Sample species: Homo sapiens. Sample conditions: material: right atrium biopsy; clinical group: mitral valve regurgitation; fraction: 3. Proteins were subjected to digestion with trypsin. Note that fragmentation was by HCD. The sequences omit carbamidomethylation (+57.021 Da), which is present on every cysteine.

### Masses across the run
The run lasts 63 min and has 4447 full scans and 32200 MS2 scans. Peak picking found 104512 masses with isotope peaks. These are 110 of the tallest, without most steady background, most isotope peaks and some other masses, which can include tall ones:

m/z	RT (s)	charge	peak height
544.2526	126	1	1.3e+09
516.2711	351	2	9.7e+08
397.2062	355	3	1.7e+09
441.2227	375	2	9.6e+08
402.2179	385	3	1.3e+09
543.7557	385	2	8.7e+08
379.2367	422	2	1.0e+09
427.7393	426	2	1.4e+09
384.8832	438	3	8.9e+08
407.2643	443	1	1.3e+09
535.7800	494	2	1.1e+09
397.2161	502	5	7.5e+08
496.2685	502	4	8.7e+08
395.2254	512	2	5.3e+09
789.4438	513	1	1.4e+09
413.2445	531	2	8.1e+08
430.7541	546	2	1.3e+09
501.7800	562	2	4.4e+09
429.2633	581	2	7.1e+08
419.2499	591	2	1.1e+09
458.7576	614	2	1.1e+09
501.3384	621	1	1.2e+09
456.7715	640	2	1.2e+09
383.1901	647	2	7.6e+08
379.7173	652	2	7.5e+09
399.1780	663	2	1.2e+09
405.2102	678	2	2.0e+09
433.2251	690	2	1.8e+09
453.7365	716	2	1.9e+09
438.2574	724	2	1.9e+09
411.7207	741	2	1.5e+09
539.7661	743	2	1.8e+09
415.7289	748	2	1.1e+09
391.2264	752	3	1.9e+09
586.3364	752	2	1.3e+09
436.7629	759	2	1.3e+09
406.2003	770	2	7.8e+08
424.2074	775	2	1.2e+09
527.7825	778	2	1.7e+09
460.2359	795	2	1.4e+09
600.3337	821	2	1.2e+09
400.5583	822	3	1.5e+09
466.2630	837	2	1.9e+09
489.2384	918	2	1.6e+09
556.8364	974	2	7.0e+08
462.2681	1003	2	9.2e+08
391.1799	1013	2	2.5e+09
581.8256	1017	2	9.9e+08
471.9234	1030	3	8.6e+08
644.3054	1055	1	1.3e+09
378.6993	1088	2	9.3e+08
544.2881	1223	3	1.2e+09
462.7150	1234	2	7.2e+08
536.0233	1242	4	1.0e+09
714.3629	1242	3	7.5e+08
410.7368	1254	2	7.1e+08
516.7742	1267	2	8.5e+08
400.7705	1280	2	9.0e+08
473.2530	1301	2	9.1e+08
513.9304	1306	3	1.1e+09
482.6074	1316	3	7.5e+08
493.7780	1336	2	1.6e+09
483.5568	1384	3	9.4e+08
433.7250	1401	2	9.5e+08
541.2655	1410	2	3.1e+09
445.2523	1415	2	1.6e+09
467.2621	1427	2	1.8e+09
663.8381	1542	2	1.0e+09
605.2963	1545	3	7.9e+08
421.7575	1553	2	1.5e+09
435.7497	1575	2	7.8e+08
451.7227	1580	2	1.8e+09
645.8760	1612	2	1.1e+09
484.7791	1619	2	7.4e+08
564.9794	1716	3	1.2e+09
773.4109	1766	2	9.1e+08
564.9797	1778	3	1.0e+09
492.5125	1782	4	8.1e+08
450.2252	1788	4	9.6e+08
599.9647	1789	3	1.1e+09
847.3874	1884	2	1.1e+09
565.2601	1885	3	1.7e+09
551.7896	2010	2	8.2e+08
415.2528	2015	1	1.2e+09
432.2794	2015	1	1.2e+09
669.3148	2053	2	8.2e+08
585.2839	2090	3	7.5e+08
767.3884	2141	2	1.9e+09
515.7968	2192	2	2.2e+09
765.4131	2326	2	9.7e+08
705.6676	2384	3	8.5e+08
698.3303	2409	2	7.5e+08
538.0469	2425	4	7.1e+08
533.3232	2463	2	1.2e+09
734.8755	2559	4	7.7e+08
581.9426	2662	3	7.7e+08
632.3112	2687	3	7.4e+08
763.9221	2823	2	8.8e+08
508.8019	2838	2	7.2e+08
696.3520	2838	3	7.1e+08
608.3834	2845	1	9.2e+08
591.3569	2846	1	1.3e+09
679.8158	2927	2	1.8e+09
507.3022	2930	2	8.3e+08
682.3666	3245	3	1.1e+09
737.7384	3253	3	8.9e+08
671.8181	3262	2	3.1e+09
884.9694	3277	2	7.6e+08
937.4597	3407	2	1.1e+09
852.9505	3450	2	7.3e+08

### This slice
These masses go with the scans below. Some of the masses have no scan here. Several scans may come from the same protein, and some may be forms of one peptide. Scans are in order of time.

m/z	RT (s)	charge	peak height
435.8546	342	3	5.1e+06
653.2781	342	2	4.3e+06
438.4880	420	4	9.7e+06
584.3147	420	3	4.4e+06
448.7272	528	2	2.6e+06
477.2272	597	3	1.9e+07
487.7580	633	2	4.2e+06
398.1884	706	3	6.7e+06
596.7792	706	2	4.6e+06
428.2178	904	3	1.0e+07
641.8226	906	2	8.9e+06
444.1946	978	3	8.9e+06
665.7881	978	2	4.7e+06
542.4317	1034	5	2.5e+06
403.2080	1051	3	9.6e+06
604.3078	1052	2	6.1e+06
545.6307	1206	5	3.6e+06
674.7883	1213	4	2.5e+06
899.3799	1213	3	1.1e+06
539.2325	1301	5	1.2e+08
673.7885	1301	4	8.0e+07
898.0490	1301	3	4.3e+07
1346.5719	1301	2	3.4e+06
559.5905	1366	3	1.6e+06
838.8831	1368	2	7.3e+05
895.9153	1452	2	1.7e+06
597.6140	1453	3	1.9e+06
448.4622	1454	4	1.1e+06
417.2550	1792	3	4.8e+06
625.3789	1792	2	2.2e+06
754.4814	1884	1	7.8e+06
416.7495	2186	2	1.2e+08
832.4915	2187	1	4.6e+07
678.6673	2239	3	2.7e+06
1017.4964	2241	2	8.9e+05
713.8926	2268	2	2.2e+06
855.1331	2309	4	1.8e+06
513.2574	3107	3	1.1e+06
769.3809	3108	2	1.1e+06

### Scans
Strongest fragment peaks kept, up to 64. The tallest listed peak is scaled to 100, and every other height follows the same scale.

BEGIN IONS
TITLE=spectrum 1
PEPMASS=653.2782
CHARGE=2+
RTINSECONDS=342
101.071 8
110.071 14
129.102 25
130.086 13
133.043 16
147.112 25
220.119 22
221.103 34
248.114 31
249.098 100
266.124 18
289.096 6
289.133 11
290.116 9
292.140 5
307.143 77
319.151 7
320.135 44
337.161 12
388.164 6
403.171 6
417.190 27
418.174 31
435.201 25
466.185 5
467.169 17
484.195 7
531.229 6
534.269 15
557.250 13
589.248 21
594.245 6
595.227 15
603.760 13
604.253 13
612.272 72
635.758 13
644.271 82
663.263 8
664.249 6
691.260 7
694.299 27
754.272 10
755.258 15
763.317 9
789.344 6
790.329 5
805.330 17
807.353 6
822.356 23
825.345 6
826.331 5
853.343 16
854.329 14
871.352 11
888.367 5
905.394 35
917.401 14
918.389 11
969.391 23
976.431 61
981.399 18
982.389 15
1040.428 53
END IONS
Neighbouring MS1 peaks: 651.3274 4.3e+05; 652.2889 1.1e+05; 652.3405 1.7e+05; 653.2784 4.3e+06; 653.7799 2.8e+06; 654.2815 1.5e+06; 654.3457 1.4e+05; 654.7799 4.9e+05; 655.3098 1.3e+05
Plausible peptides:
1) QHAM[Oxidation]QCVQCK (0.99)
Source protein: Four and a half LIM domains protein 2 (FHL2, Q14192)
Assigned peaks: y1 at 147.112, y2 at 307.143, y3 at 435.201, y4 at 534.269, y5 at 694.299, y6 at 822.356, y7 at 969.391, y8 at 1040.428, y9(2+) at 589.248, b2 at 266.124, b3 at 337.161, b4 at 484.195, b7 at 871.352, y1-H2O at 129.102, y1-NH3 at 130.086, y2-H2O at 289.133, y2-NH3 at 290.116, y3-H2O at 417.190, y3-NH3 at 418.174, y6-NH3 at 805.330, y6-NH3(2+) at 403.171, y7-CH4SO at 905.394, y8-CH4SO at 976.431, y9-CH4SO(2+) at 557.250, b2-H2O at 248.114, b2-NH3 at 249.098, b3-H2O at 319.151, b3-NH3 at 320.135, b4-H2O at 466.185, b4-NH3 at 467.169, b5-H2O at 594.245, b5-NH3 at 595.227, b6-H2O at 754.272, b6-NH3 at 755.258, b7-CH4SO at 807.353, b7-H2O at 853.343, b7-NH3 at 854.329, b8-H2O at 981.399, b8-NH3 at 982.389, a1 at 101.071, precursor-H2O(2+) at 644.271, int. QC at 289.096, int. QCV at 388.164, H immonium at 110.071, C(cam) immonium at 133.043

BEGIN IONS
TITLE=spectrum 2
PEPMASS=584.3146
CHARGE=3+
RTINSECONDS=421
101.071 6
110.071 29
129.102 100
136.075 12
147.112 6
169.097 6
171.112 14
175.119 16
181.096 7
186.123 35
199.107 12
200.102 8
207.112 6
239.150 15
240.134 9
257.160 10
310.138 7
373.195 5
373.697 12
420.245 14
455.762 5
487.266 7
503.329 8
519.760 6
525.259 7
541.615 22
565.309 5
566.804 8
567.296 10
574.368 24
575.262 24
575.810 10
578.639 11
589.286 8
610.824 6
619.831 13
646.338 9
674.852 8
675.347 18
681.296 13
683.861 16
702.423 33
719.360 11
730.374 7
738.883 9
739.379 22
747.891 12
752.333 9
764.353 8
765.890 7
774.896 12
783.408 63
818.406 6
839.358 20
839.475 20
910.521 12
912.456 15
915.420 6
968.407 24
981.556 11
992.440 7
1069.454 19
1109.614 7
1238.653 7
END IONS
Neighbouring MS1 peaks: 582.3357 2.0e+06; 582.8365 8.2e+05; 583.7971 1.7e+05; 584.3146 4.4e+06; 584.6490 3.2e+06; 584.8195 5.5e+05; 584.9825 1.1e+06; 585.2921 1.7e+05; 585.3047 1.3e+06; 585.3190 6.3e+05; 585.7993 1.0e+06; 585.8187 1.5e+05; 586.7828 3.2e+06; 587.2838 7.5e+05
Plausible peptides:
1) GKAQQEQAAHQASLRK (0.99)
Source protein: Transforming acidic coiled-coil-containing protein 2 (TACC2, O95359)
Assigned peaks: y1 at 147.112, y4 at 503.329, y5 at 574.368, y6 at 702.423, y7 at 839.475, y7(2+) at 420.245, y8 at 910.521, y8(2+) at 455.762, y9 at 981.556, y10 at 1109.614, y11 at 1238.653, y11(2+) at 619.831, y12(2+) at 683.861, y13(2+) at 747.891, y14(2+) at 783.408, y15(3+) at 565.309, b2 at 186.123, b3 at 257.160, b9 at 912.456, b10(2+) at 525.259, b11(2+) at 589.286, y1-H2O at 129.102, y11-H2O(2+) at 610.824, y12-H2O(2+) at 674.852, y12-NH3(2+) at 675.347, y13-H2O(2+) at 738.883, y13-NH3(2+) at 739.379, y14-NH3(2+) at 774.896, b2-NH3 at 169.097, b3-H2O at 239.150, b3-NH3 at 240.134, precursor-NH3(3+) at 578.639, int. AQ at 200.102, Q immonium at 101.071, H immonium at 110.071

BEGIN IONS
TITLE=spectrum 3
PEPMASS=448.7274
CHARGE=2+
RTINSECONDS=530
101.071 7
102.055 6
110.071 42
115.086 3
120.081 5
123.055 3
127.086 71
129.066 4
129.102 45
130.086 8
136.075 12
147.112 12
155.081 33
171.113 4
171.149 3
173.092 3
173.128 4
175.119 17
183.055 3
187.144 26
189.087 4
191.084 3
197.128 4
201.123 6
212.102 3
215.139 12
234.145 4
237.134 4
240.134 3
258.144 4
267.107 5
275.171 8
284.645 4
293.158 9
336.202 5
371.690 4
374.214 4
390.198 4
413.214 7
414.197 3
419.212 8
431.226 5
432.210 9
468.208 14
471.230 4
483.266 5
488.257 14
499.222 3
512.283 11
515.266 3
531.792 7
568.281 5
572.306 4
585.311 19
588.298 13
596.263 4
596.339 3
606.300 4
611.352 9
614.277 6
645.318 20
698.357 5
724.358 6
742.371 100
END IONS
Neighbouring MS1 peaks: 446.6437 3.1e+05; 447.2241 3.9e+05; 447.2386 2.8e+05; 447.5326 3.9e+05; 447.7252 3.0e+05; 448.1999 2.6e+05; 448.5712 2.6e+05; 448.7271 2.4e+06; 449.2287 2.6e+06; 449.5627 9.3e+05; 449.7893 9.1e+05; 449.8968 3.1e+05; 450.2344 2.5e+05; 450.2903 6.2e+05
Plausible peptides:
1) GPPGPTDGAK (0.99)
Source protein: Transforming acidic coiled-coil-containing protein 2 (TACC2, O95359)
Assigned peaks: y1 at 147.112, y3 at 275.171, y4 at 390.198, y6 at 588.298, y7 at 645.318, y8 at 742.371, y8(2+) at 371.690, b2 at 155.081, y1-H2O at 129.102, y1-NH3 at 130.086, y2-NH3 at 201.123, y3-NH3 at 258.144, y8-H2O at 724.358, a2 at 127.086, int. GA-CO at 101.071, int. GA at 129.066, int. PGPTD at 468.208

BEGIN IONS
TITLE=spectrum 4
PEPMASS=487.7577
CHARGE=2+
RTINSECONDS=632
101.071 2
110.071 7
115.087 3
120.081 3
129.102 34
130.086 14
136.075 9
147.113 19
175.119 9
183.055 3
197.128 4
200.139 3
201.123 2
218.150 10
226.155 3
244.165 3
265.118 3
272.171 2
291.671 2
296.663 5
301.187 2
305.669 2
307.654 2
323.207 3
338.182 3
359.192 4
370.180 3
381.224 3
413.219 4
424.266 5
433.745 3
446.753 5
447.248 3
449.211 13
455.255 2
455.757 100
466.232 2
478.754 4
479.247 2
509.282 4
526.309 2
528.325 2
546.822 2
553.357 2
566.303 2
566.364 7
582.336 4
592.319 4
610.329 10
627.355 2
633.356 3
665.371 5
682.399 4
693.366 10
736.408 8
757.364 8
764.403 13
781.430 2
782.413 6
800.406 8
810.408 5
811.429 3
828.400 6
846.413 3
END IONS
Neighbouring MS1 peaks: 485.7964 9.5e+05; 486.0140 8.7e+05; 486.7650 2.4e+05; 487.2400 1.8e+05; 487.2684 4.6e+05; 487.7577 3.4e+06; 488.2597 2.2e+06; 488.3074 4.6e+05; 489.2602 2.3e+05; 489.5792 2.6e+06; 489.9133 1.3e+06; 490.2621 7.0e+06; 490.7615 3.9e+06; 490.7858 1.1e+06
Plausible peptides:
1) [Gln->pyro-Glu]-QLRQTM[Oxidation]AK (0.99)
Source protein: Isovaleryl-CoA dehydrogenase, mitochondrial (IVD, P26440)
Assigned peaks: y1 at 147.113, y2 at 218.150, y4 at 466.232, b3 at 381.224, b4 at 509.282, b5 at 610.329, b5(2+) at 305.669, b6 at 757.364, b7 at 828.400, y1-H2O at 129.102, y1-NH3 at 130.086, y2-H2O at 200.139, y2-NH3 at 201.123, y3-CH4SO at 301.187, b5-H2O at 592.319, b5-H2O(2+) at 296.663, b6-CH4SO at 693.366, b6-H2O(2+) at 370.180, b7-CH4SO at 764.403, a2 at 197.128, a5 at 582.336, a7 at 800.406, precursor-CH4SO(2+) at 455.757, precursor-H2O(2+) at 478.754, precursor-NH3(2+) at 479.247, Q immonium at 101.071

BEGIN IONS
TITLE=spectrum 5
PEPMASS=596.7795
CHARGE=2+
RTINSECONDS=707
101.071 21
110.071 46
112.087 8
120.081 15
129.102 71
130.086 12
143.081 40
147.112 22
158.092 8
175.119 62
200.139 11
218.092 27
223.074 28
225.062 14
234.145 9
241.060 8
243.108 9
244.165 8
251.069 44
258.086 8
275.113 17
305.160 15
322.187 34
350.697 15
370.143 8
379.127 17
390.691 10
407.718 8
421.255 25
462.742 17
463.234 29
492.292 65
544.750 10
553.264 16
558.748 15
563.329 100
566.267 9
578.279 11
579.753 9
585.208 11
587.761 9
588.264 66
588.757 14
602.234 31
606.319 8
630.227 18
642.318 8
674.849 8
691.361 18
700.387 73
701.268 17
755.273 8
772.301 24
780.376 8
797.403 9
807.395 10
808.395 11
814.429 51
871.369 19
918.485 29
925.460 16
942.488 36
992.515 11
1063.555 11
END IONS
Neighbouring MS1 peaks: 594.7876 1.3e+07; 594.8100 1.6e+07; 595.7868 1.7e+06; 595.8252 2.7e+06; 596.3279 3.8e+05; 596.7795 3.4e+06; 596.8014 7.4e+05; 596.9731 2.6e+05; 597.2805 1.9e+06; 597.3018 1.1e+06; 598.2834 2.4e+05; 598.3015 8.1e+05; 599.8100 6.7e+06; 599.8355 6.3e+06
Plausible peptides:
1) SM[Dioxidation]QNHAAVFR (0.90)
Source protein: Succinate dehydrogenase [ubiquinone] flavoprotein subunit, mitochondrial (SDHA, P31040)
Assigned peaks: y1 at 175.119, y2 at 322.187, y3 at 421.255, y4 at 492.292, y5 at 563.329, y6 at 700.387, y6(2+) at 350.697, y7 at 814.429, y7(2+) at 407.718, y8 at 942.488, y9(2+) at 553.264, b2 at 251.069, b3 at 379.127, b5 at 630.227, b6 at 701.268, b7 at 772.301, b8 at 871.369, y1-NH3 at 158.092, y2-NH3 at 305.160, y7-NH3 at 797.403, y8-NH3 at 925.460, y8-NH3(2+) at 463.234, y9-NH3(2+) at 544.750, b7-NH3 at 755.273, a2 at 223.074, a5 at 602.234, precursor-NH3(2+) at 588.264, int. AA at 143.081, int. QN at 243.108, Q immonium at 101.071, H immonium at 110.071, R-NH3 immonium at 112.087, F immonium at 120.081

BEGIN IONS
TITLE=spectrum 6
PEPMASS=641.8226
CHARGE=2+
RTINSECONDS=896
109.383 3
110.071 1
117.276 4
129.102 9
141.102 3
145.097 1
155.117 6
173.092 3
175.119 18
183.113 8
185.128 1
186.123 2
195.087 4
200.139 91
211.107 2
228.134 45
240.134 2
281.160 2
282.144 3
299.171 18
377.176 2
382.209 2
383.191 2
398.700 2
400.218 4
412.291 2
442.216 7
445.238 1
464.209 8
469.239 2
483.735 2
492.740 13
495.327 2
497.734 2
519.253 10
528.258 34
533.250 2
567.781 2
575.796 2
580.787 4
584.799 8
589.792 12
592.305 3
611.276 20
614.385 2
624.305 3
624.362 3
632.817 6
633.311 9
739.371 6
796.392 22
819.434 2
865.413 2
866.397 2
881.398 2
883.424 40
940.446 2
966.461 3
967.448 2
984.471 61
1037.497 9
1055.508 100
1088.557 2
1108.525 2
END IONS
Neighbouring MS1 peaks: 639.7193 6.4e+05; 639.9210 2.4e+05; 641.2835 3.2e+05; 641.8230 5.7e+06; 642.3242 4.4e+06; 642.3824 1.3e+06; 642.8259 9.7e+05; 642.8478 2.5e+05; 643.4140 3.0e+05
Plausible peptides:
1) NIATSGKFSSDR (0.99)
Source protein: Glycogen phosphorylase, muscle form (PYGM, P11217)
Assigned peaks: y1 at 175.119, y3 at 377.176, y4 at 464.209, y5 at 611.276, y6 at 739.371, y7 at 796.392, y7(2+) at 398.700, y8 at 883.424, y8(2+) at 442.216, y9 at 984.471, y9(2+) at 492.740, y10 at 1055.508, y10(2+) at 528.258, y11(2+) at 584.799, b2 at 228.134, b3 at 299.171, b4 at 400.218, b8 at 819.434, b11 at 1108.525, y8-H2O at 865.413, y8-NH3 at 866.397, y9-H2O at 966.461, y9-NH3 at 967.448, y9-H2O(2+) at 483.735, y10-H2O at 1037.497, y10-H2O(2+) at 519.253, y11-H2O(2+) at 575.796, b2-NH3 at 211.107, b3-H2O at 281.160, b3-NH3 at 282.144, b4-H2O at 382.209, b4-NH3 at 383.191, b5-H2O at 469.239, a2 at 200.139, precursor-H2O(2+) at 632.817, precursor-NH3(2+) at 633.311, int. AT-CO at 145.097, int. AT at 173.092, int. IA at 185.128, int. GK at 186.123

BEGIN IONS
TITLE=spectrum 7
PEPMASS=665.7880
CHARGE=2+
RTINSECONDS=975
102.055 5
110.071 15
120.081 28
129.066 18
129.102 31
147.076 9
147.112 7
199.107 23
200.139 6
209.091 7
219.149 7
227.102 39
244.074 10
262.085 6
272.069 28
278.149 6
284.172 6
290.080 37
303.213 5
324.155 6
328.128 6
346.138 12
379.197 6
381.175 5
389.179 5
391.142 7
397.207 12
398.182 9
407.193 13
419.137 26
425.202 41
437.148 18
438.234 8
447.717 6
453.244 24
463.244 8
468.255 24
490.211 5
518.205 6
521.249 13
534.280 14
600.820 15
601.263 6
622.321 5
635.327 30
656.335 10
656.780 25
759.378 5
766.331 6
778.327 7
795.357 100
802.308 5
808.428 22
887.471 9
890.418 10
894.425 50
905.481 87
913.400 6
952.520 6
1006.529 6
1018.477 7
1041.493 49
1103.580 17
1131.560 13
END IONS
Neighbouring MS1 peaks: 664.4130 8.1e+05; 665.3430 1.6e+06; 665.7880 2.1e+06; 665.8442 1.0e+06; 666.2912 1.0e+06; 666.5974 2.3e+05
Plausible peptides:
1) ECFVCTACRK (0.99)
Source protein: Four and a half LIM domains protein 2 (FHL2, Q14192)
Assigned peaks: y1 at 147.112, y2 at 303.213, y3 at 463.244, y4 at 534.280, y5 at 635.327, y6 at 795.357, y6(2+) at 398.182, y7 at 894.425, y7(2+) at 447.717, y8 at 1041.493, y8(2+) at 521.249, y9(2+) at 601.263, b2 at 290.080, b3 at 437.148, y1-H2O at 129.102, y6-NH3 at 778.327, y6-H2O(2+) at 389.179, b2-H2O at 272.069, b3-H2O at 419.137, b4-H2O at 518.205, a1 at 102.055, a2 at 262.085, precursor-H2O(2+) at 656.780, F immonium at 120.081

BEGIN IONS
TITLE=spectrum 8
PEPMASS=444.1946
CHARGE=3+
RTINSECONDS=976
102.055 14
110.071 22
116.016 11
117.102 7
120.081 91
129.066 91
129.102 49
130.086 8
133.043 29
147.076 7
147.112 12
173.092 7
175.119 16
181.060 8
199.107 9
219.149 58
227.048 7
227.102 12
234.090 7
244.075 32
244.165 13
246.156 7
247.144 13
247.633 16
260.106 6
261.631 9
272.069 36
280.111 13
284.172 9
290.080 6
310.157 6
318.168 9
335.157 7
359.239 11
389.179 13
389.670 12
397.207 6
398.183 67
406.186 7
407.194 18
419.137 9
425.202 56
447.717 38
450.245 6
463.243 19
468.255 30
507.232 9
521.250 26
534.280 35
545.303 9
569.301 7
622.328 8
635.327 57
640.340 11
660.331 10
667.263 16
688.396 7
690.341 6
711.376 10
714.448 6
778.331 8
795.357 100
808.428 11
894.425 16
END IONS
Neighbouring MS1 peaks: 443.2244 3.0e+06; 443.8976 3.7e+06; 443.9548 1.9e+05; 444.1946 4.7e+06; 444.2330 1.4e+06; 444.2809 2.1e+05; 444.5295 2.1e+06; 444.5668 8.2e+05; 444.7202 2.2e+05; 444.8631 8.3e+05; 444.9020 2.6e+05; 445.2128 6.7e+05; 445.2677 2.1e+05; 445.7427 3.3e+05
The same neutral mass as scan 7, in a different charge state and at about the same time. Recurring here: that scan's y3, y4, y5, y6, y6(2+), y7, y7(2+) and y8(2+).
Plausible peptides:
1) ECFVCTACRK (0.99)
Source protein: Four and a half LIM domains protein 2 (FHL2, Q14192)
Assigned peaks: y1 at 147.112, y3 at 463.243, y4 at 534.280, y5 at 635.327, y5(2+) at 318.168, y6 at 795.357, y6(2+) at 398.183, y7 at 894.425, y7(2+) at 447.717, y8(2+) at 521.250, b2 at 290.080, y1-H2O at 129.102, y1-NH3 at 130.086, y6-NH3 at 778.331, y6-H2O(2+) at 389.179, y6-NH3(2+) at 389.670, b2-H2O at 272.069, b3-H2O at 419.137, a1 at 102.055, int. TA at 173.092, int. FV-CO at 219.149, int. FV at 247.144, int. VC at 260.106, F immonium at 120.081, C(cam) immonium at 133.043

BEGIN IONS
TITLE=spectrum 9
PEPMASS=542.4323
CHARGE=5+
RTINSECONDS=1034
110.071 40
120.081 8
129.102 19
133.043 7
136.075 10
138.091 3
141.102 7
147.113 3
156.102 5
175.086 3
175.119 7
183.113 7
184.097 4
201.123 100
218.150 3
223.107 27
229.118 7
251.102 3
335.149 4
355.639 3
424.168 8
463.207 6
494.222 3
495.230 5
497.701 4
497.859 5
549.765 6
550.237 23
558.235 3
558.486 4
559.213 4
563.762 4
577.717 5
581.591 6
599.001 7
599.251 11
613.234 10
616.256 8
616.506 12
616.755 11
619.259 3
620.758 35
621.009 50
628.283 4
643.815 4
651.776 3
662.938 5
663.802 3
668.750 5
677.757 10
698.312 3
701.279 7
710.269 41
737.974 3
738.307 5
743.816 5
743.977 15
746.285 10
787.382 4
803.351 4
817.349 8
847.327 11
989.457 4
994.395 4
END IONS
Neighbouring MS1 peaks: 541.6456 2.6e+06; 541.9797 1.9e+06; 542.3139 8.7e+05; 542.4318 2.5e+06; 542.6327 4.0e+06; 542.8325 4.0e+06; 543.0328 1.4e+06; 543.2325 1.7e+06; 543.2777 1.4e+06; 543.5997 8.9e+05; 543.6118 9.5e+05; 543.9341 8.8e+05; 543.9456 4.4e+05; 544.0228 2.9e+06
Plausible peptides:
1) DLSYKDRHW[Oxidation]HEACFHCSQCR (0.60)
2) DLSYKDRH[Oxidation]WHEACFHCSQCR (0.05)
3) something else (0.35)
Source protein: Four and a half LIM domains protein 2 (FHL2, Q14192), if the peptide is right
Assigned peaks for the leading candidate: y1 at 175.119, y2 at 335.149, y3 at 463.207, y4 at 550.237, y5 at 710.269, y5(2+) at 355.639, y6 at 847.327, y6(2+) at 424.168, y7 at 994.395, y7(2+) at 497.701, y8(2+) at 577.717, y9(2+) at 613.234, y10(2+) at 677.757, y11(2+) at 746.285, y11(3+) at 497.859, y14(3+) at 662.938, y15(3+) at 701.279, y16(3+) at 743.977, b2 at 229.118, b11(3+) at 495.230, y10-H2O(2+) at 668.750, a2 at 201.123, int. SY-CO at 223.107, int. SY at 251.102, int. SYKD at 494.222, H immonium at 110.071, F immonium at 120.081, C(cam) immonium at 133.043, Y immonium at 136.075

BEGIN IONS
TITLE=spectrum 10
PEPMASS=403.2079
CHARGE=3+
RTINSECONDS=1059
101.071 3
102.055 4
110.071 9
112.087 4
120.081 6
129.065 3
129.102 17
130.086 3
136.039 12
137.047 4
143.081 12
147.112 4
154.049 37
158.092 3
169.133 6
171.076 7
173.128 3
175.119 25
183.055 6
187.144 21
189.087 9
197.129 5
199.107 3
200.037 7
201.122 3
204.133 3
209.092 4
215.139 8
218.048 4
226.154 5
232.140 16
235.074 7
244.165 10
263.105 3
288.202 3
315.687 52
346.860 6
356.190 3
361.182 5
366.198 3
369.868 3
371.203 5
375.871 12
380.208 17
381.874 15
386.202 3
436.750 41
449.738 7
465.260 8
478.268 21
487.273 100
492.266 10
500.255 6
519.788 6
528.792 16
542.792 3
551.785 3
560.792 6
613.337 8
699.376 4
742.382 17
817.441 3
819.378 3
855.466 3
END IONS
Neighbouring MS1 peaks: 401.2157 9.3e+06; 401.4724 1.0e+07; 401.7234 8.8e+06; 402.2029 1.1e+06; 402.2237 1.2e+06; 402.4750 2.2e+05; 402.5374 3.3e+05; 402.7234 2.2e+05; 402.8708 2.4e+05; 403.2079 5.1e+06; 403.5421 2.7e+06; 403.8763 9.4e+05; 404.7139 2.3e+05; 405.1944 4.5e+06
Plausible peptides:
1) SM[Oxidation]TLEIREGR (0.99)
Source protein: Succinate dehydrogenase [ubiquinone] flavoprotein subunit, mitochondrial (SDHA, P31040)
Assigned peaks: y1 at 175.119, y2 at 232.140, y3 at 361.182, y5(2+) at 315.687, y6(2+) at 380.208, y7(2+) at 436.750, y8(2+) at 487.273, y9(2+) at 560.792, b2 at 235.074, y1-NH3 at 158.092, y4-NH3 at 500.255, y5-NH3 at 613.337, y6-NH3 at 742.382, y6-H2O(2+) at 371.203, y7-NH3 at 855.466, y8-H2O(2+) at 478.268, y9-CH4SO(2+) at 528.792, y9-H2O(2+) at 551.785, b2-CH4SO at 171.076, precursor-CH4SO(3+) at 381.874, int. TL-CO at 187.144, int. TL-H2O at 197.129, int. TL at 215.139, E immonium at 102.055, R-NH3 immonium at 112.087

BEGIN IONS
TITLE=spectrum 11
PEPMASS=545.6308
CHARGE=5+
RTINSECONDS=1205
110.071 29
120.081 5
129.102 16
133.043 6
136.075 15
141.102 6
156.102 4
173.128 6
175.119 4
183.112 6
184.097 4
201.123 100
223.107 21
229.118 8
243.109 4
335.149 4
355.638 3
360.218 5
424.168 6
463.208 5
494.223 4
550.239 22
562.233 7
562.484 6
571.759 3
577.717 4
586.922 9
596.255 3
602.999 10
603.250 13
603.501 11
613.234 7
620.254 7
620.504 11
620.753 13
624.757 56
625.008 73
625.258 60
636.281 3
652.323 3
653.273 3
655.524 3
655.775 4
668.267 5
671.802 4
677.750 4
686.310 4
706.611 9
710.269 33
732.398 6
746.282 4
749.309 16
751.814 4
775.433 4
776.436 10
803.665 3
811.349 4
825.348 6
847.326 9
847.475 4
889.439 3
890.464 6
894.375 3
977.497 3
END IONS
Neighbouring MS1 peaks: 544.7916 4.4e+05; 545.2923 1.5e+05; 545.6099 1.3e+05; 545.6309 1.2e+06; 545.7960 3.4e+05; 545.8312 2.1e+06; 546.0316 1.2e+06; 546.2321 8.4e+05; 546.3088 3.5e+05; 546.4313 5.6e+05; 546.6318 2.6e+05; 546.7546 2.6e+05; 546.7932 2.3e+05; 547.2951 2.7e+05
Plausible peptides:
1) DLSYKDRHW[Dioxidation]HEACFHCSQCR (0.80)
2) something else (0.20)
Source protein: Four and a half LIM domains protein 2 (FHL2, Q14192), if the peptide is right
Assigned peaks: y1 at 175.119, y2 at 335.149, y3 at 463.208, y4 at 550.239, y5 at 710.269, y5(2+) at 355.638, y6 at 847.326, y6(2+) at 424.168, y8(2+) at 577.717, y9(2+) at 613.234, y10(2+) at 677.750, y11(2+) at 746.282, y14(3+) at 668.267, y15(3+) at 706.611, y16(3+) at 749.309, y17(3+) at 803.665, b2 at 229.118, a2 at 201.123, int. SYKD at 494.223, H immonium at 110.071, F immonium at 120.081, C(cam) immonium at 133.043, Y immonium at 136.075

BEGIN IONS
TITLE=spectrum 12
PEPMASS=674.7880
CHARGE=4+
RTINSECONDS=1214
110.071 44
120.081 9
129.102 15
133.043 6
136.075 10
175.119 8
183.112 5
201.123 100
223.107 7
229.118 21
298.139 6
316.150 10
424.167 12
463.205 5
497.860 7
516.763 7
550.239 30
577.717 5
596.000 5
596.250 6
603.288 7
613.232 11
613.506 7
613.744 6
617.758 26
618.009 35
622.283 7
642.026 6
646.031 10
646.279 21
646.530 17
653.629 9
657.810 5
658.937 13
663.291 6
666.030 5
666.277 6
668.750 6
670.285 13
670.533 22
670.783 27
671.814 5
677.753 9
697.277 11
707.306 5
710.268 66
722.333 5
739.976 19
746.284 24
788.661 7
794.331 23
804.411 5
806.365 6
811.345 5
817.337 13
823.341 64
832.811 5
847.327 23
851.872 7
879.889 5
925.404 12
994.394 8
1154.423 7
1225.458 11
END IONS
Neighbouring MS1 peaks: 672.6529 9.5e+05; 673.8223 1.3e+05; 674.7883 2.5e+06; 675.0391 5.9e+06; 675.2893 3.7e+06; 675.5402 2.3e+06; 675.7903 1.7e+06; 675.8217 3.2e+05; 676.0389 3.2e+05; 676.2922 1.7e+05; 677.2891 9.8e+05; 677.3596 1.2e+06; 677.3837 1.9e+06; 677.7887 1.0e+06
Plausible peptides:
1) DLSYKDRHW[Trp->Kynurenin]HEACFHCSQCR (0.85)
2) something else (0.15)
Source protein: Four and a half LIM domains protein 2 (FHL2, Q14192)
Assigned peaks: y1 at 175.119, y3 at 463.205, y4 at 550.239, y5 at 710.268, y6 at 847.327, y6(2+) at 424.167, y7 at 994.394, y8 at 1154.423, y8(2+) at 577.717, y9 at 1225.458, y9(2+) at 613.232, y10(2+) at 677.753, y11(2+) at 746.284, y11(3+) at 497.860, y14(3+) at 658.937, y15(3+) at 697.277, y16(3+) at 739.976, y17(3+) at 794.331, y17(4+) at 596.000, y18(3+) at 823.341, y18(4+) at 617.758, y19(4+) at 646.031, b2 at 229.118, b3 at 316.150, b6 at 722.333, b9(2+) at 603.288, b10(2+) at 671.814, b13(2+) at 851.872, b14(2+) at 925.404, y10-H2O(2+) at 668.750, y12-NH3(2+) at 832.811, b3-H2O at 298.139, a2 at 201.123, precursor-H2O(4+) at 670.285, precursor-NH3(4+) at 670.533, H immonium at 110.071, F immonium at 120.081, C(cam) immonium at 133.043, Y immonium at 136.075, y17(4+) 13C at 596.250, y18(4+) 13C at 618.009, y19(4+) 13C at 646.279, y19(4+) 13C2 at 646.530, precursor-NH3(4+) 13C at 670.783

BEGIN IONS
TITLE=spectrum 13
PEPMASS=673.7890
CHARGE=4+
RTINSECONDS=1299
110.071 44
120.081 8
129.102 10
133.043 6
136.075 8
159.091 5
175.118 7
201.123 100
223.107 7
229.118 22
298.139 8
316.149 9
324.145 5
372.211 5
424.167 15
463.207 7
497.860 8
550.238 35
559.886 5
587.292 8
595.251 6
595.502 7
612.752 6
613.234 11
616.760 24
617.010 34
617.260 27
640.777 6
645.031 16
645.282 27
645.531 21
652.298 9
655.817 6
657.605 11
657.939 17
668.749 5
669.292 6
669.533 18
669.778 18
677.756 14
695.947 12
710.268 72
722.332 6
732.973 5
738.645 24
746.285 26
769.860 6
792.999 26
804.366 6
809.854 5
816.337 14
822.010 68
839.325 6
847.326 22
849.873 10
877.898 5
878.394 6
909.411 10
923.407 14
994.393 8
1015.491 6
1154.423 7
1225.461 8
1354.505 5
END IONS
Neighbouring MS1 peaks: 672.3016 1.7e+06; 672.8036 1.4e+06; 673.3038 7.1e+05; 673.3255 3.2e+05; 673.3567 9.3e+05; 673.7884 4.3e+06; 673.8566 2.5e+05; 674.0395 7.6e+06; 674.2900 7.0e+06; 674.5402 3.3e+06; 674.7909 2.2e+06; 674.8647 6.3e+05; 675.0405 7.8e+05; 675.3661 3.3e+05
Relative to scan 12, the neutral mass is about 4.00 Da lighter. Shared peaks include scan 12's y6(2+), y7, y8, y9, y9(2+), y10(2+), y11(2+) and y11(3+). Shifted by that mass, divided by the ion's charge: scan 12's b13(2+) to 849.873, b14(2+) to 923.407, y14(3+) to 657.605, y15(3+) to 695.947, y16(3+) to 738.645.
Plausible peptides:
1) DLSYKDRHWHEACFHCSQCR (0.99)
Source protein: Four and a half LIM domains protein 2 (FHL2, Q14192)
Assigned peaks: y1 at 175.118, y3 at 463.207, y4 at 550.238, y5 at 710.268, y6 at 847.326, y6(2+) at 424.167, y7 at 994.393, y8 at 1154.423, y9 at 1225.461, y9(2+) at 613.234, y10 at 1354.505, y10(2+) at 677.756, y11(2+) at 746.285, y11(3+) at 497.860, y12(2+) at 839.325, y12(3+) at 559.886, y14(3+) at 657.605, y15(3+) at 695.947, y16(3+) at 738.645, y17(3+) at 792.999, y18(3+) at 822.010, y18(4+) at 616.760, y19(4+) at 645.031, b2 at 229.118, b3 at 316.149, b6 at 722.332, b8 at 1015.491, b12(2+) at 769.860, b13(2+) at 849.873, b14(2+) at 923.407, y10-H2O(2+) at 668.749, b3-H2O at 298.139, a2 at 201.123, precursor-NH3(4+) at 669.533, int. HW at 324.145, H immonium at 110.071, F immonium at 120.081, C(cam) immonium at 133.043, Y immonium at 136.075, W immonium at 159.091, y18(4+) 13C at 617.010, y18(4+) 13C2 at 617.260, y19(4+) 13C at 645.282, y19(4+) 13C2 at 645.531, y14(3+) 13C at 657.939, precursor-NH3(4+) 13C at 669.778

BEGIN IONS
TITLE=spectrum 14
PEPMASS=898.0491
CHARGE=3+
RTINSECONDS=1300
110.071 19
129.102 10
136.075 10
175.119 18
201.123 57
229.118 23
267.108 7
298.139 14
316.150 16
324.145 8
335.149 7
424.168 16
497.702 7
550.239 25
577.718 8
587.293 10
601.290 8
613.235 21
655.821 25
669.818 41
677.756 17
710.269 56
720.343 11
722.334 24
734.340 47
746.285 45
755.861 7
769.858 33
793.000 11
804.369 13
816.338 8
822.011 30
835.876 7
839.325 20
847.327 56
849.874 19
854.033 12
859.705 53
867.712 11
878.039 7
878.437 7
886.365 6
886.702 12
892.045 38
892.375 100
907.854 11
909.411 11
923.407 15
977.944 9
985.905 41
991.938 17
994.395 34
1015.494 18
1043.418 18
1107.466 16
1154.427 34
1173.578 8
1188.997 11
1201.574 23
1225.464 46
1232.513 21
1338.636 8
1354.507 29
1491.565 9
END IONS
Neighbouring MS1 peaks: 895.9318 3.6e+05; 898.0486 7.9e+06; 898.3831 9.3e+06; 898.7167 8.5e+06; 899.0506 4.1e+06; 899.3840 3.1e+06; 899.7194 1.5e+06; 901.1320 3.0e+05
The same neutral mass as scan 13, at another charge and at about the same time. Shared peaks include that scan's y9, y9(2+), y10, y10(2+), y11(2+), y12(2+), y17(3+) and y18(3+).
Plausible peptides:
1) DLSYKDRHWHEACFHCSQCR (0.99)
Source protein: Four and a half LIM domains protein 2 (FHL2, Q14192)
Assigned peaks: y1 at 175.119, y2 at 335.149, y4 at 550.239, y5 at 710.269, y6 at 847.327, y6(2+) at 424.168, y7 at 994.395, y7(2+) at 497.702, y8 at 1154.427, y8(2+) at 577.718, y9 at 1225.464, y9(2+) at 613.235, y10 at 1354.507, y10(2+) at 677.756, y11 at 1491.565, y11(2+) at 746.285, y12(2+) at 839.325, y13(2+) at 907.854, y14(2+) at 985.905, y15(2+) at 1043.418, y16(2+) at 1107.466, y17(2+) at 1188.997, y17(3+) at 793.000, y18(2+) at 1232.513, y18(3+) at 822.011, y19(3+) at 859.705, b2 at 229.118, b3 at 316.150, b6 at 722.334, b7 at 878.437, b8 at 1015.494, b9 at 1201.574, b9(2+) at 601.290, b10 at 1338.636, b10(2+) at 669.818, b11(2+) at 734.340, b12(2+) at 769.858, b13(2+) at 849.874, b14(2+) at 923.407, b15(2+) at 991.938, y4-NH3(2+) at 267.108, b3-H2O at 298.139, a2 at 201.123, a9 at 1173.578, precursor-H2O(3+) at 892.045, precursor-NH3(3+) at 892.375, int. HW at 324.145, H immonium at 110.071, Y immonium at 136.075

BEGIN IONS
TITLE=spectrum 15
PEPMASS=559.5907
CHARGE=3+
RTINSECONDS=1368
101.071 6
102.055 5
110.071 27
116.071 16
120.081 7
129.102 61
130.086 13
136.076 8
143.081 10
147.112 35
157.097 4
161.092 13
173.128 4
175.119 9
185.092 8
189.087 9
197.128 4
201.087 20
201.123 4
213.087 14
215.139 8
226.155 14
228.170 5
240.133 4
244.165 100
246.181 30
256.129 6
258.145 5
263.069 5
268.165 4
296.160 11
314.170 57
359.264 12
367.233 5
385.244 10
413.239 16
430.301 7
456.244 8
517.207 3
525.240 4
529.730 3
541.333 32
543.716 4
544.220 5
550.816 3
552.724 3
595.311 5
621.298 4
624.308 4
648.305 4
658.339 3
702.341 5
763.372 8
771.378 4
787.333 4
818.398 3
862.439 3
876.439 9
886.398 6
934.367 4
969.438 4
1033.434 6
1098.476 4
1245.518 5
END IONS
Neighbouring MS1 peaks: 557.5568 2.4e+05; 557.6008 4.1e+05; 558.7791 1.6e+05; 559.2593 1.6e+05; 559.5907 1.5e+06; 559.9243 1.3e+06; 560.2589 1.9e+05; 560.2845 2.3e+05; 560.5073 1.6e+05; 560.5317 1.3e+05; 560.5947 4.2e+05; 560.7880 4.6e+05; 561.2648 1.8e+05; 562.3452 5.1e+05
Plausible peptides:
1) STM[Oxidation]DFSTHQAVPDPK (0.90)
Source protein: Transforming acidic coiled-coil-containing protein 2 (TACC2, O95359)
Assigned peaks: y1 at 147.112, y2 at 244.165, y4 at 456.244, b2 at 189.087, y1-H2O at 129.102, y1-NH3 at 130.086, y2-H2O at 226.155, b9-H2O(2+) at 517.207, b10-H2O(2+) at 552.724, a2 at 161.092, int. AVP at 268.165, Q immonium at 101.071, H immonium at 110.071, F immonium at 120.081

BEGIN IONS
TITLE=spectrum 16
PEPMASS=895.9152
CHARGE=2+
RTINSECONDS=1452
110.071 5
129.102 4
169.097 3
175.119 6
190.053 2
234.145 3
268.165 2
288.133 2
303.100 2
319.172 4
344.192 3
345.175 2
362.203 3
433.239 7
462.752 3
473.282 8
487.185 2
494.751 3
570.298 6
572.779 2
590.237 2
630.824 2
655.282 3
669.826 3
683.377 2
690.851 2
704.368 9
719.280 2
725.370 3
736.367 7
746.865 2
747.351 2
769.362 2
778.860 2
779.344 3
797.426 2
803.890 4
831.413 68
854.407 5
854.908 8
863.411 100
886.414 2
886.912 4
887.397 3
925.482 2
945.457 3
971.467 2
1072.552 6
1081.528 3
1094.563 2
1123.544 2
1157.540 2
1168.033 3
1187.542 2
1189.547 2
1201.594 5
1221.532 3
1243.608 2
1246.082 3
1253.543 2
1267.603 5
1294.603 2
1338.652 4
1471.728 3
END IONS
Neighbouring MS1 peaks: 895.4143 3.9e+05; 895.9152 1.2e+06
Plausible peptides:
1) FSAM[Oxidation]HEFQNLHAQSK (0.99)
Source protein: Glycogen [starch] synthase, muscle (GYS1, P13807)
Assigned peaks: y2 at 234.145, y3 at 362.203, y4 at 433.239, y5 at 570.298, y6 at 683.377, y7 at 797.426, y8 at 925.482, y9 at 1072.552, y10 at 1201.594, y11 at 1338.652, y11(2+) at 669.826, y13(2+) at 778.860, b5 at 590.237, b6 at 719.280, b10 at 1221.532, b13(2+) at 779.344, y1-H2O at 129.102, y3-H2O at 344.192, y3-NH3 at 345.175, y13-CH4SO(2+) at 746.865, b3-H2O at 288.133, b6-CH4SO at 655.282, b10-CH4SO at 1157.540, precursor-H2O(2+) at 886.912, precursor-NH3(2+) at 887.397, H immonium at 110.071

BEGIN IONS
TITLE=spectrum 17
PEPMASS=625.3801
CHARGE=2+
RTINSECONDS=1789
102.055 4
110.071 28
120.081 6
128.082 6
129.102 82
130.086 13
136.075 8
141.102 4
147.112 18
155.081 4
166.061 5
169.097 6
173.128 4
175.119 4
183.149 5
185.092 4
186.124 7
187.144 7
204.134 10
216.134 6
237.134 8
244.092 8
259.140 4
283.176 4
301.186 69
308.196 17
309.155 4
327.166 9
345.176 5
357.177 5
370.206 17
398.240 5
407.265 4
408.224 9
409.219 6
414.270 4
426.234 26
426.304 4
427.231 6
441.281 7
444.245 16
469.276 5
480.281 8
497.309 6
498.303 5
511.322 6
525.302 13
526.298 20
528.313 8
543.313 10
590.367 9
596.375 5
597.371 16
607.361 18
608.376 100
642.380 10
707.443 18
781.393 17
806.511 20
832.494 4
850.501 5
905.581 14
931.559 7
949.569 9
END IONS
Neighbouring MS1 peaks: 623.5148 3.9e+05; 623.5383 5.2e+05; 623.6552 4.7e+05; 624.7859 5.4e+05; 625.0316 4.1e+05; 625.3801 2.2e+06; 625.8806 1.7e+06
Plausible peptides:
1) ESKVVVPPLPGK (0.99)
Source protein: Sorting nexin-3 (SNX3, O60493)
Assigned peaks: y1 at 147.112, y2 at 204.134, y3 at 301.186, y4 at 414.270, y5 at 511.322, y6 at 608.376, y7 at 707.443, y8 at 806.511, y9 at 905.581, b3 at 345.176, b4 at 444.245, b5 at 543.313, b6 at 642.380, b9 at 949.569, y1-H2O at 129.102, y1-NH3 at 130.086, y2-H2O at 186.124, y3-H2O at 283.176, b3-H2O at 327.166, b4-H2O at 426.234, b5-H2O at 525.302, b9-H2O at 931.559, a1 at 102.055, int. PG at 155.081, int. SK at 216.134, int. PPL at 308.196, int. VPPL at 407.265, int. KVVV at 426.304

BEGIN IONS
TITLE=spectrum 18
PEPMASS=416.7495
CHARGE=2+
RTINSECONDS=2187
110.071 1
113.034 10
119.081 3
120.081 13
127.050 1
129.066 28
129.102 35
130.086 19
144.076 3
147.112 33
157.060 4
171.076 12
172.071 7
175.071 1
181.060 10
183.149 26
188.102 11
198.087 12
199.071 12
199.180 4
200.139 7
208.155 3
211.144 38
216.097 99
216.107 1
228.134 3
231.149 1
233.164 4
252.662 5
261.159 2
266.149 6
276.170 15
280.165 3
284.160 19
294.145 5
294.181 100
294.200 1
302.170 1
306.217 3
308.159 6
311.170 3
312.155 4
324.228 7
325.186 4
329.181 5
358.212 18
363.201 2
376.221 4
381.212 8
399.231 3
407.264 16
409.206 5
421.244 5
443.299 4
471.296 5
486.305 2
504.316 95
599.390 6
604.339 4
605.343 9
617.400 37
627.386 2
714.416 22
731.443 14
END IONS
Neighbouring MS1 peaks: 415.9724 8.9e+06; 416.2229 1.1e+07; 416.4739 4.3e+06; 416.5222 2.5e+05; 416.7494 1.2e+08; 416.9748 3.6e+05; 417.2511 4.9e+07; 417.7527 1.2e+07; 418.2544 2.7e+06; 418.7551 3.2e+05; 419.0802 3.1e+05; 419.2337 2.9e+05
Plausible peptides:
1) TNLPIFK (0.99)
Source protein: Sorting nexin-3 (SNX3, O60493) (or a close relative)
Assigned peaks: y1 at 147.112, y2 at 294.181, y3 at 407.264, y4 at 504.316, y4(2+) at 252.662, y5 at 617.400, y6 at 731.443, b2 at 216.097, b3 at 329.181, y1-H2O at 129.102, y1-NH3 at 130.086, y2-H2O at 276.170, y4-H2O at 486.305, y6-NH3 at 714.416, b2-H2O at 198.087, b2-NH3 at 199.071, b3-H2O at 311.170, b3-NH3 at 312.155, b4-NH3 at 409.206, a2 at 188.102, int. LP-CO at 183.149, int. NL-CO at 200.139, int. LP at 211.144, int. NL at 228.134, int. IF-CO at 233.164, int. IF at 261.159, int. LPI at 324.228, int. NLP at 325.186, int. PIF at 358.212, int. LPIF at 471.296, F immonium at 120.081

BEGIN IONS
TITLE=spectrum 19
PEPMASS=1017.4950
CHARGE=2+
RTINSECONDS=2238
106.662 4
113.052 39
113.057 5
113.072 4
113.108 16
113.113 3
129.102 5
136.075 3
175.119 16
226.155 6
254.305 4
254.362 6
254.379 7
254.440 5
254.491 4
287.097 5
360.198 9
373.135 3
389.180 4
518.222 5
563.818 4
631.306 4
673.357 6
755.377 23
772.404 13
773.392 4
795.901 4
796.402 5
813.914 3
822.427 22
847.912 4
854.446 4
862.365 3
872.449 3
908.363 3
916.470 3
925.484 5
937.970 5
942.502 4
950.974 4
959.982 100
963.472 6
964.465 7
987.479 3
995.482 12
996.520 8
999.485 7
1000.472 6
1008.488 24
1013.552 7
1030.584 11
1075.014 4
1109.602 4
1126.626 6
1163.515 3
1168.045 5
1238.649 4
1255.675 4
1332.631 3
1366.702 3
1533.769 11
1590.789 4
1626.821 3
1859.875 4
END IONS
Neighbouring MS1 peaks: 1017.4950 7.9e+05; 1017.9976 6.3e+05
Plausible peptides:
1) DSSTPYQEIAAVPSAGRER (0.99)
Source protein: Transforming acidic coiled-coil-containing protein 2 (TACC2, O95359)
Assigned peaks: y1 at 175.119, y7 at 772.404, y9 at 942.502, y10 at 1013.552, y11 at 1126.626, y11(2+) at 563.818, y12 at 1255.675, y15(2+) at 822.427, y17(2+) at 916.470, y18(2+) at 959.982, b8 at 908.363, b11 at 1163.515, b18 at 1859.875, y7-NH3 at 755.377, y8-NH3 at 854.446, y9-NH3 at 925.484, y10-NH3 at 996.520, y11-NH3 at 1109.602, y12-NH3 at 1238.649, y13-NH3 at 1366.702, y15-NH3 at 1626.821, y15-NH3(2+) at 813.914, y18-H2O(2+) at 950.974, b4-H2O at 373.135, precursor-H2O(2+) at 1008.488, int. PYQ at 389.180, int. PYQE at 518.222, int. PYQEI at 631.306, Y immonium at 136.075

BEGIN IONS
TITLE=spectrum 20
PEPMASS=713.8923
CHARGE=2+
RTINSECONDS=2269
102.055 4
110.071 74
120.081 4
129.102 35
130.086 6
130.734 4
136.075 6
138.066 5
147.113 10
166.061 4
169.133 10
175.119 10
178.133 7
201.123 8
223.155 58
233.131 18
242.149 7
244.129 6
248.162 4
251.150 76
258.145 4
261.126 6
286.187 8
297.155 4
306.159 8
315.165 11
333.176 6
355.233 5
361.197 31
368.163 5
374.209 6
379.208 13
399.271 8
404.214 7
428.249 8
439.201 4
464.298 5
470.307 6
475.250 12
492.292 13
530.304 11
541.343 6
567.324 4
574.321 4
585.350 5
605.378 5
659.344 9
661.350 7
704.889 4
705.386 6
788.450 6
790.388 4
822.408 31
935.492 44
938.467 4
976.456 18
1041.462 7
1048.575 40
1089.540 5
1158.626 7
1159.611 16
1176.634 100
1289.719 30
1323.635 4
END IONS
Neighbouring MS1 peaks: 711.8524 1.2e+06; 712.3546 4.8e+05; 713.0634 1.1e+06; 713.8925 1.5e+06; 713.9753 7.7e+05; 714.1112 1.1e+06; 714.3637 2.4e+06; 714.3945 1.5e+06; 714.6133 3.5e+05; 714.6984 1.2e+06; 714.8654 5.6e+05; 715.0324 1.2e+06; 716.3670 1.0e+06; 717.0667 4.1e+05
Plausible peptides:
1) HLQIIYEINQR (0.99)
Source protein: Glycogen phosphorylase, muscle form (PYGM, P11217)
Assigned peaks: y1 at 175.119, y4 at 530.304, y5 at 659.344, y6 at 822.408, y7 at 935.492, y8 at 1048.575, y9 at 1176.634, y10 at 1289.719, b2 at 251.150, b3 at 379.208, b4 at 492.292, b5 at 605.378, y9-H2O at 1158.626, y9-NH3 at 1159.611, b3-H2O at 361.197, a2 at 223.155, a4 at 464.298, precursor-H2O(2+) at 704.889, int. LQ at 242.149, int. LQI at 355.233, E immonium at 102.055, H immonium at 110.071, Y immonium at 136.075, precursor-H2O(2+) 13C at 705.386
Further peaks fit a co-eluting peptide: M[Oxidation]LISSIKEKYPSHSFIGEESVAAGEK (4+), giving y1 at 147.113, b2 at 261.126, y3 at 333.176, b3 at 374.209, y4 at 404.214, y5 at 475.250, y6 at 574.321, y7 at 661.350, y8 at 790.388, y10 at 976.456, y11 at 1089.540, y13 at 1323.635

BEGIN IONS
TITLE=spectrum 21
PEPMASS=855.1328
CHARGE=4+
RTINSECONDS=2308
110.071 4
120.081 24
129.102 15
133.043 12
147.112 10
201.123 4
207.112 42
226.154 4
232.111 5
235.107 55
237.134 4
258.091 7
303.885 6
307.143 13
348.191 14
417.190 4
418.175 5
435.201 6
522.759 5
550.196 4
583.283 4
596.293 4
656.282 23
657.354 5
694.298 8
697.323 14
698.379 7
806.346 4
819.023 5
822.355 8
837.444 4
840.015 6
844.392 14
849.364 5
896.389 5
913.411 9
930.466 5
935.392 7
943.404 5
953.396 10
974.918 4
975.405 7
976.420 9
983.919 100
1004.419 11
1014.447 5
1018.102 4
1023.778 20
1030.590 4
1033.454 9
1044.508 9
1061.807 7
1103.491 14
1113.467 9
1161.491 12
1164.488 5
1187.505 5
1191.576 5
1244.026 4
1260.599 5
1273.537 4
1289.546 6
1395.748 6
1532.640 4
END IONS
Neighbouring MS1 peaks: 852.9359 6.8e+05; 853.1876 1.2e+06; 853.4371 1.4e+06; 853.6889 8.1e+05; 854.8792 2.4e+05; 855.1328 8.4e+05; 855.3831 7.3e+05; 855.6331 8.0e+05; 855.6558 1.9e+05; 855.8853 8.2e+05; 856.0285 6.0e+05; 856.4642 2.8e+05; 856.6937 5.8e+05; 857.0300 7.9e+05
Plausible peptides:
1) SFIPKDNQNFCVPCYEKQHAMQCVQCK at M+1 (0.99)
Source protein: Four and a half LIM domains protein 2 (FHL2, Q14192)
Assigned peaks: y1 at 147.112, y2 at 307.143, y3 at 435.201, y5 at 694.298, y6 at 822.355, y7 at 953.396, y9 at 1161.491, y10 at 1289.546, y14(2+) at 935.392, y15(2+) at 983.919, y15(3+) at 656.282, y16(2+) at 1033.454, y17(2+) at 1113.467, y19(2+) at 1244.026, y24(3+) at 1023.778, b2 at 235.107, b3 at 348.191, b8 at 930.466, b9 at 1044.508, b9(2+) at 522.759, b10 at 1191.576, b10(2+) at 596.293, y1-H2O at 129.102, y3-H2O at 417.190, y3-NH3 at 418.175, y15-H2O(2+) at 974.918, y15-NH3(2+) at 975.405, a2 at 207.112, int. PK at 226.154, int. PC at 258.091, int. PCYE at 550.196, int. PKDNQ at 583.283, int. PKDNQN at 697.323, int. PCYEKQ at 806.346, H immonium at 110.071, F immonium at 120.081, C(cam) immonium at 133.043

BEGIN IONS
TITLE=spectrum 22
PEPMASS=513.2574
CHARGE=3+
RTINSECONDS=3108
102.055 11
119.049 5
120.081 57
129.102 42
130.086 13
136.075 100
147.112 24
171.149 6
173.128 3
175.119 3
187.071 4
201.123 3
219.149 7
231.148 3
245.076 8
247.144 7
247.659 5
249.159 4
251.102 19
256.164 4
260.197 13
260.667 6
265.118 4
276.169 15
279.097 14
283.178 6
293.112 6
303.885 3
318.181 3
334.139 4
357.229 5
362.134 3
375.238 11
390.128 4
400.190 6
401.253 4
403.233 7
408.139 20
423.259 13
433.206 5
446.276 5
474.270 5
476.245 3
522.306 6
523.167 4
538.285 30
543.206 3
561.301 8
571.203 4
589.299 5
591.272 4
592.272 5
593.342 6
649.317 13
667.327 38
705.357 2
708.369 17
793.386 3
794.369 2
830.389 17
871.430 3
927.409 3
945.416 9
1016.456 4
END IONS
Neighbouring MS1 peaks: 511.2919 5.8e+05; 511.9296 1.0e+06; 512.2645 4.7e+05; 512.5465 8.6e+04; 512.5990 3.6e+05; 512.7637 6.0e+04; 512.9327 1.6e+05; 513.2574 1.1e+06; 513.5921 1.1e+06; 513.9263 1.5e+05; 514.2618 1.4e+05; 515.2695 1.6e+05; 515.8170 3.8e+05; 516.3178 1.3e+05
Plausible peptides:
1) FKVFADYEDYIK (0.99)
Source protein: Glycogen phosphorylase, muscle form (PYGM, P11217)
Assigned peaks: y1 at 147.112, y2 at 260.197, y3 at 423.259, y4 at 538.285, y5 at 667.327, y6 at 830.389, y7 at 945.416, y8 at 1016.456, b2 at 276.169, b3 at 375.238, b4 at 522.306, b5 at 593.342, b6 at 708.369, b7 at 871.430, y1-H2O at 129.102, y1-NH3 at 130.086, y5-H2O at 649.317, y7-H2O at 927.409, b3-H2O at 357.229, int. AD at 187.071, int. VF-CO at 219.149, int. ED at 245.076, int. VF at 247.144, int. DY-CO at 251.102, int. YE-CO at 265.118, int. DY at 279.097, int. YE at 293.112, int. VFA at 318.181, int. FAD at 334.139, int. DYE-H2O at 390.128, int. DYE at 408.139, int. VFAD at 433.206, int. KVFA at 446.276, int. DYED at 523.167, int. YEDY at 571.203, E immonium at 102.055, F immonium at 120.081, Y immonium at 136.075

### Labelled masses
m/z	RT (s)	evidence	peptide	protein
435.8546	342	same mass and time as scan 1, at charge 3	QHAM[Oxidation]QCVQCK	FHL2
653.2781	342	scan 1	QHAM[Oxidation]QCVQCK	FHL2
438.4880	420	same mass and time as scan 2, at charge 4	GKAQQEQAAHQASLRK	TACC2
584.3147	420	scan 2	GKAQQEQAAHQASLRK	TACC2
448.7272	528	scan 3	GPPGPTDGAK	TACC2
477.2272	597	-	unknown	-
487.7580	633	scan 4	[Gln->pyro-Glu]-QLRQTM[Oxidation]AK	IVD
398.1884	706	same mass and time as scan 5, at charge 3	SM[Dioxidation]QNHAAVFR	SDHA
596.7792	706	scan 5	SM[Dioxidation]QNHAAVFR	SDHA
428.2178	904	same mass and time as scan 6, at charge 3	NIATSGKFSSDR	PYGM
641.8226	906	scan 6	NIATSGKFSSDR	PYGM
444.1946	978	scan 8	ECFVCTACRK	FHL2
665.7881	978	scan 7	ECFVCTACRK	FHL2
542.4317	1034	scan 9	DLSYKDRHW[Oxidation]HEACFHCSQCR (uncertain)	FHL2, if the peptide is right
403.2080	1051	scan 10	SM[Oxidation]TLEIREGR	SDHA
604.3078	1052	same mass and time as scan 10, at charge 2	SM[Oxidation]TLEIREGR	SDHA
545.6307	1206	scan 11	DLSYKDRHW[Dioxidation]HEACFHCSQCR (uncertain)	FHL2, if the peptide is right
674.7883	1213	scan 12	DLSYKDRHW[Trp->Kynurenin]HEACFHCSQCR	FHL2
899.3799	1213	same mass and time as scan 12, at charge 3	DLSYKDRHW[Trp->Kynurenin]HEACFHCSQCR	FHL2
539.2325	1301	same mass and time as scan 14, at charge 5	DLSYKDRHWHEACFHCSQCR	FHL2
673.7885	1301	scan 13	DLSYKDRHWHEACFHCSQCR	FHL2
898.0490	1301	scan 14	DLSYKDRHWHEACFHCSQCR	FHL2
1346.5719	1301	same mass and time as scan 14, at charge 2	DLSYKDRHWHEACFHCSQCR	FHL2
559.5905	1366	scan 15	STM[Oxidation]DFSTHQAVPDPK	TACC2
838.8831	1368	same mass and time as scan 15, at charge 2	STM[Oxidation]DFSTHQAVPDPK	TACC2
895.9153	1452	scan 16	FSAM[Oxidation]HEFQNLHAQSK	GYS1
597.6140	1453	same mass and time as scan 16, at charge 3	FSAM[Oxidation]HEFQNLHAQSK	GYS1
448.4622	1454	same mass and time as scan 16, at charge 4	FSAM[Oxidation]HEFQNLHAQSK	GYS1
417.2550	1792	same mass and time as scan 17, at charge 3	ESKVVVPPLPGK	SNX3
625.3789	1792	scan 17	ESKVVVPPLPGK	SNX3
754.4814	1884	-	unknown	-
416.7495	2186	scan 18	TNLPIFK	SNX3 (or a close relative)
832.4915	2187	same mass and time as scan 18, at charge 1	TNLPIFK	SNX3 (or a close relative)
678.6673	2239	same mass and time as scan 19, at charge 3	DSSTPYQEIAAVPSAGRER	TACC2
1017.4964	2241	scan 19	DSSTPYQEIAAVPSAGRER	TACC2
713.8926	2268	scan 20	HLQIIYEINQR	PYGM
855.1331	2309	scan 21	SFIPKDNQNFCVPCYEKQHAMQCVQCK at M+1	FHL2
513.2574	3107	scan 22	FKVFADYEDYIK	PYGM
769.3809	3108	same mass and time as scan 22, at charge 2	FKVFADYEDYIK	PYGM

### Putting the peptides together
- Scans 1, 7, 8, 12, 13, 14 and 21: 4 peptides of Four and a half LIM domains protein 2 (FHL2, Q14192). These scans cover residues 53-72, 140-166 and 184-193 of its 279 residues. Scans 9 and 11 may belong here too.
- Scans 2, 3, 15 and 19: 4 peptides of Transforming acidic coiled-coil-containing protein 2 (TACC2, O95359). These scans cover residues 159-177, 545-554, 1206-1220 and 2897-2912 of its 2948 residues.
- Scans 5 and 10: 2 peptides of Succinate dehydrogenase [ubiquinone] flavoprotein subunit, mitochondrial (SDHA, P31040). These scans cover residues 346-355 and 518-527 of its 664 residues.
- Scans 6, 20 and 22: 3 peptides of Glycogen phosphorylase, muscle form (PYGM, P11217). These scans cover residues 400-410, 772-783 and 805-816 of its 842 residues.
- Scans 17 and 18: 2 peptides of Sorting nexin-3 (SNX3, O60493). These scans cover residues 55-61 and 84-95 of its 162 residues. 1 of the peptides could also come from a close relative.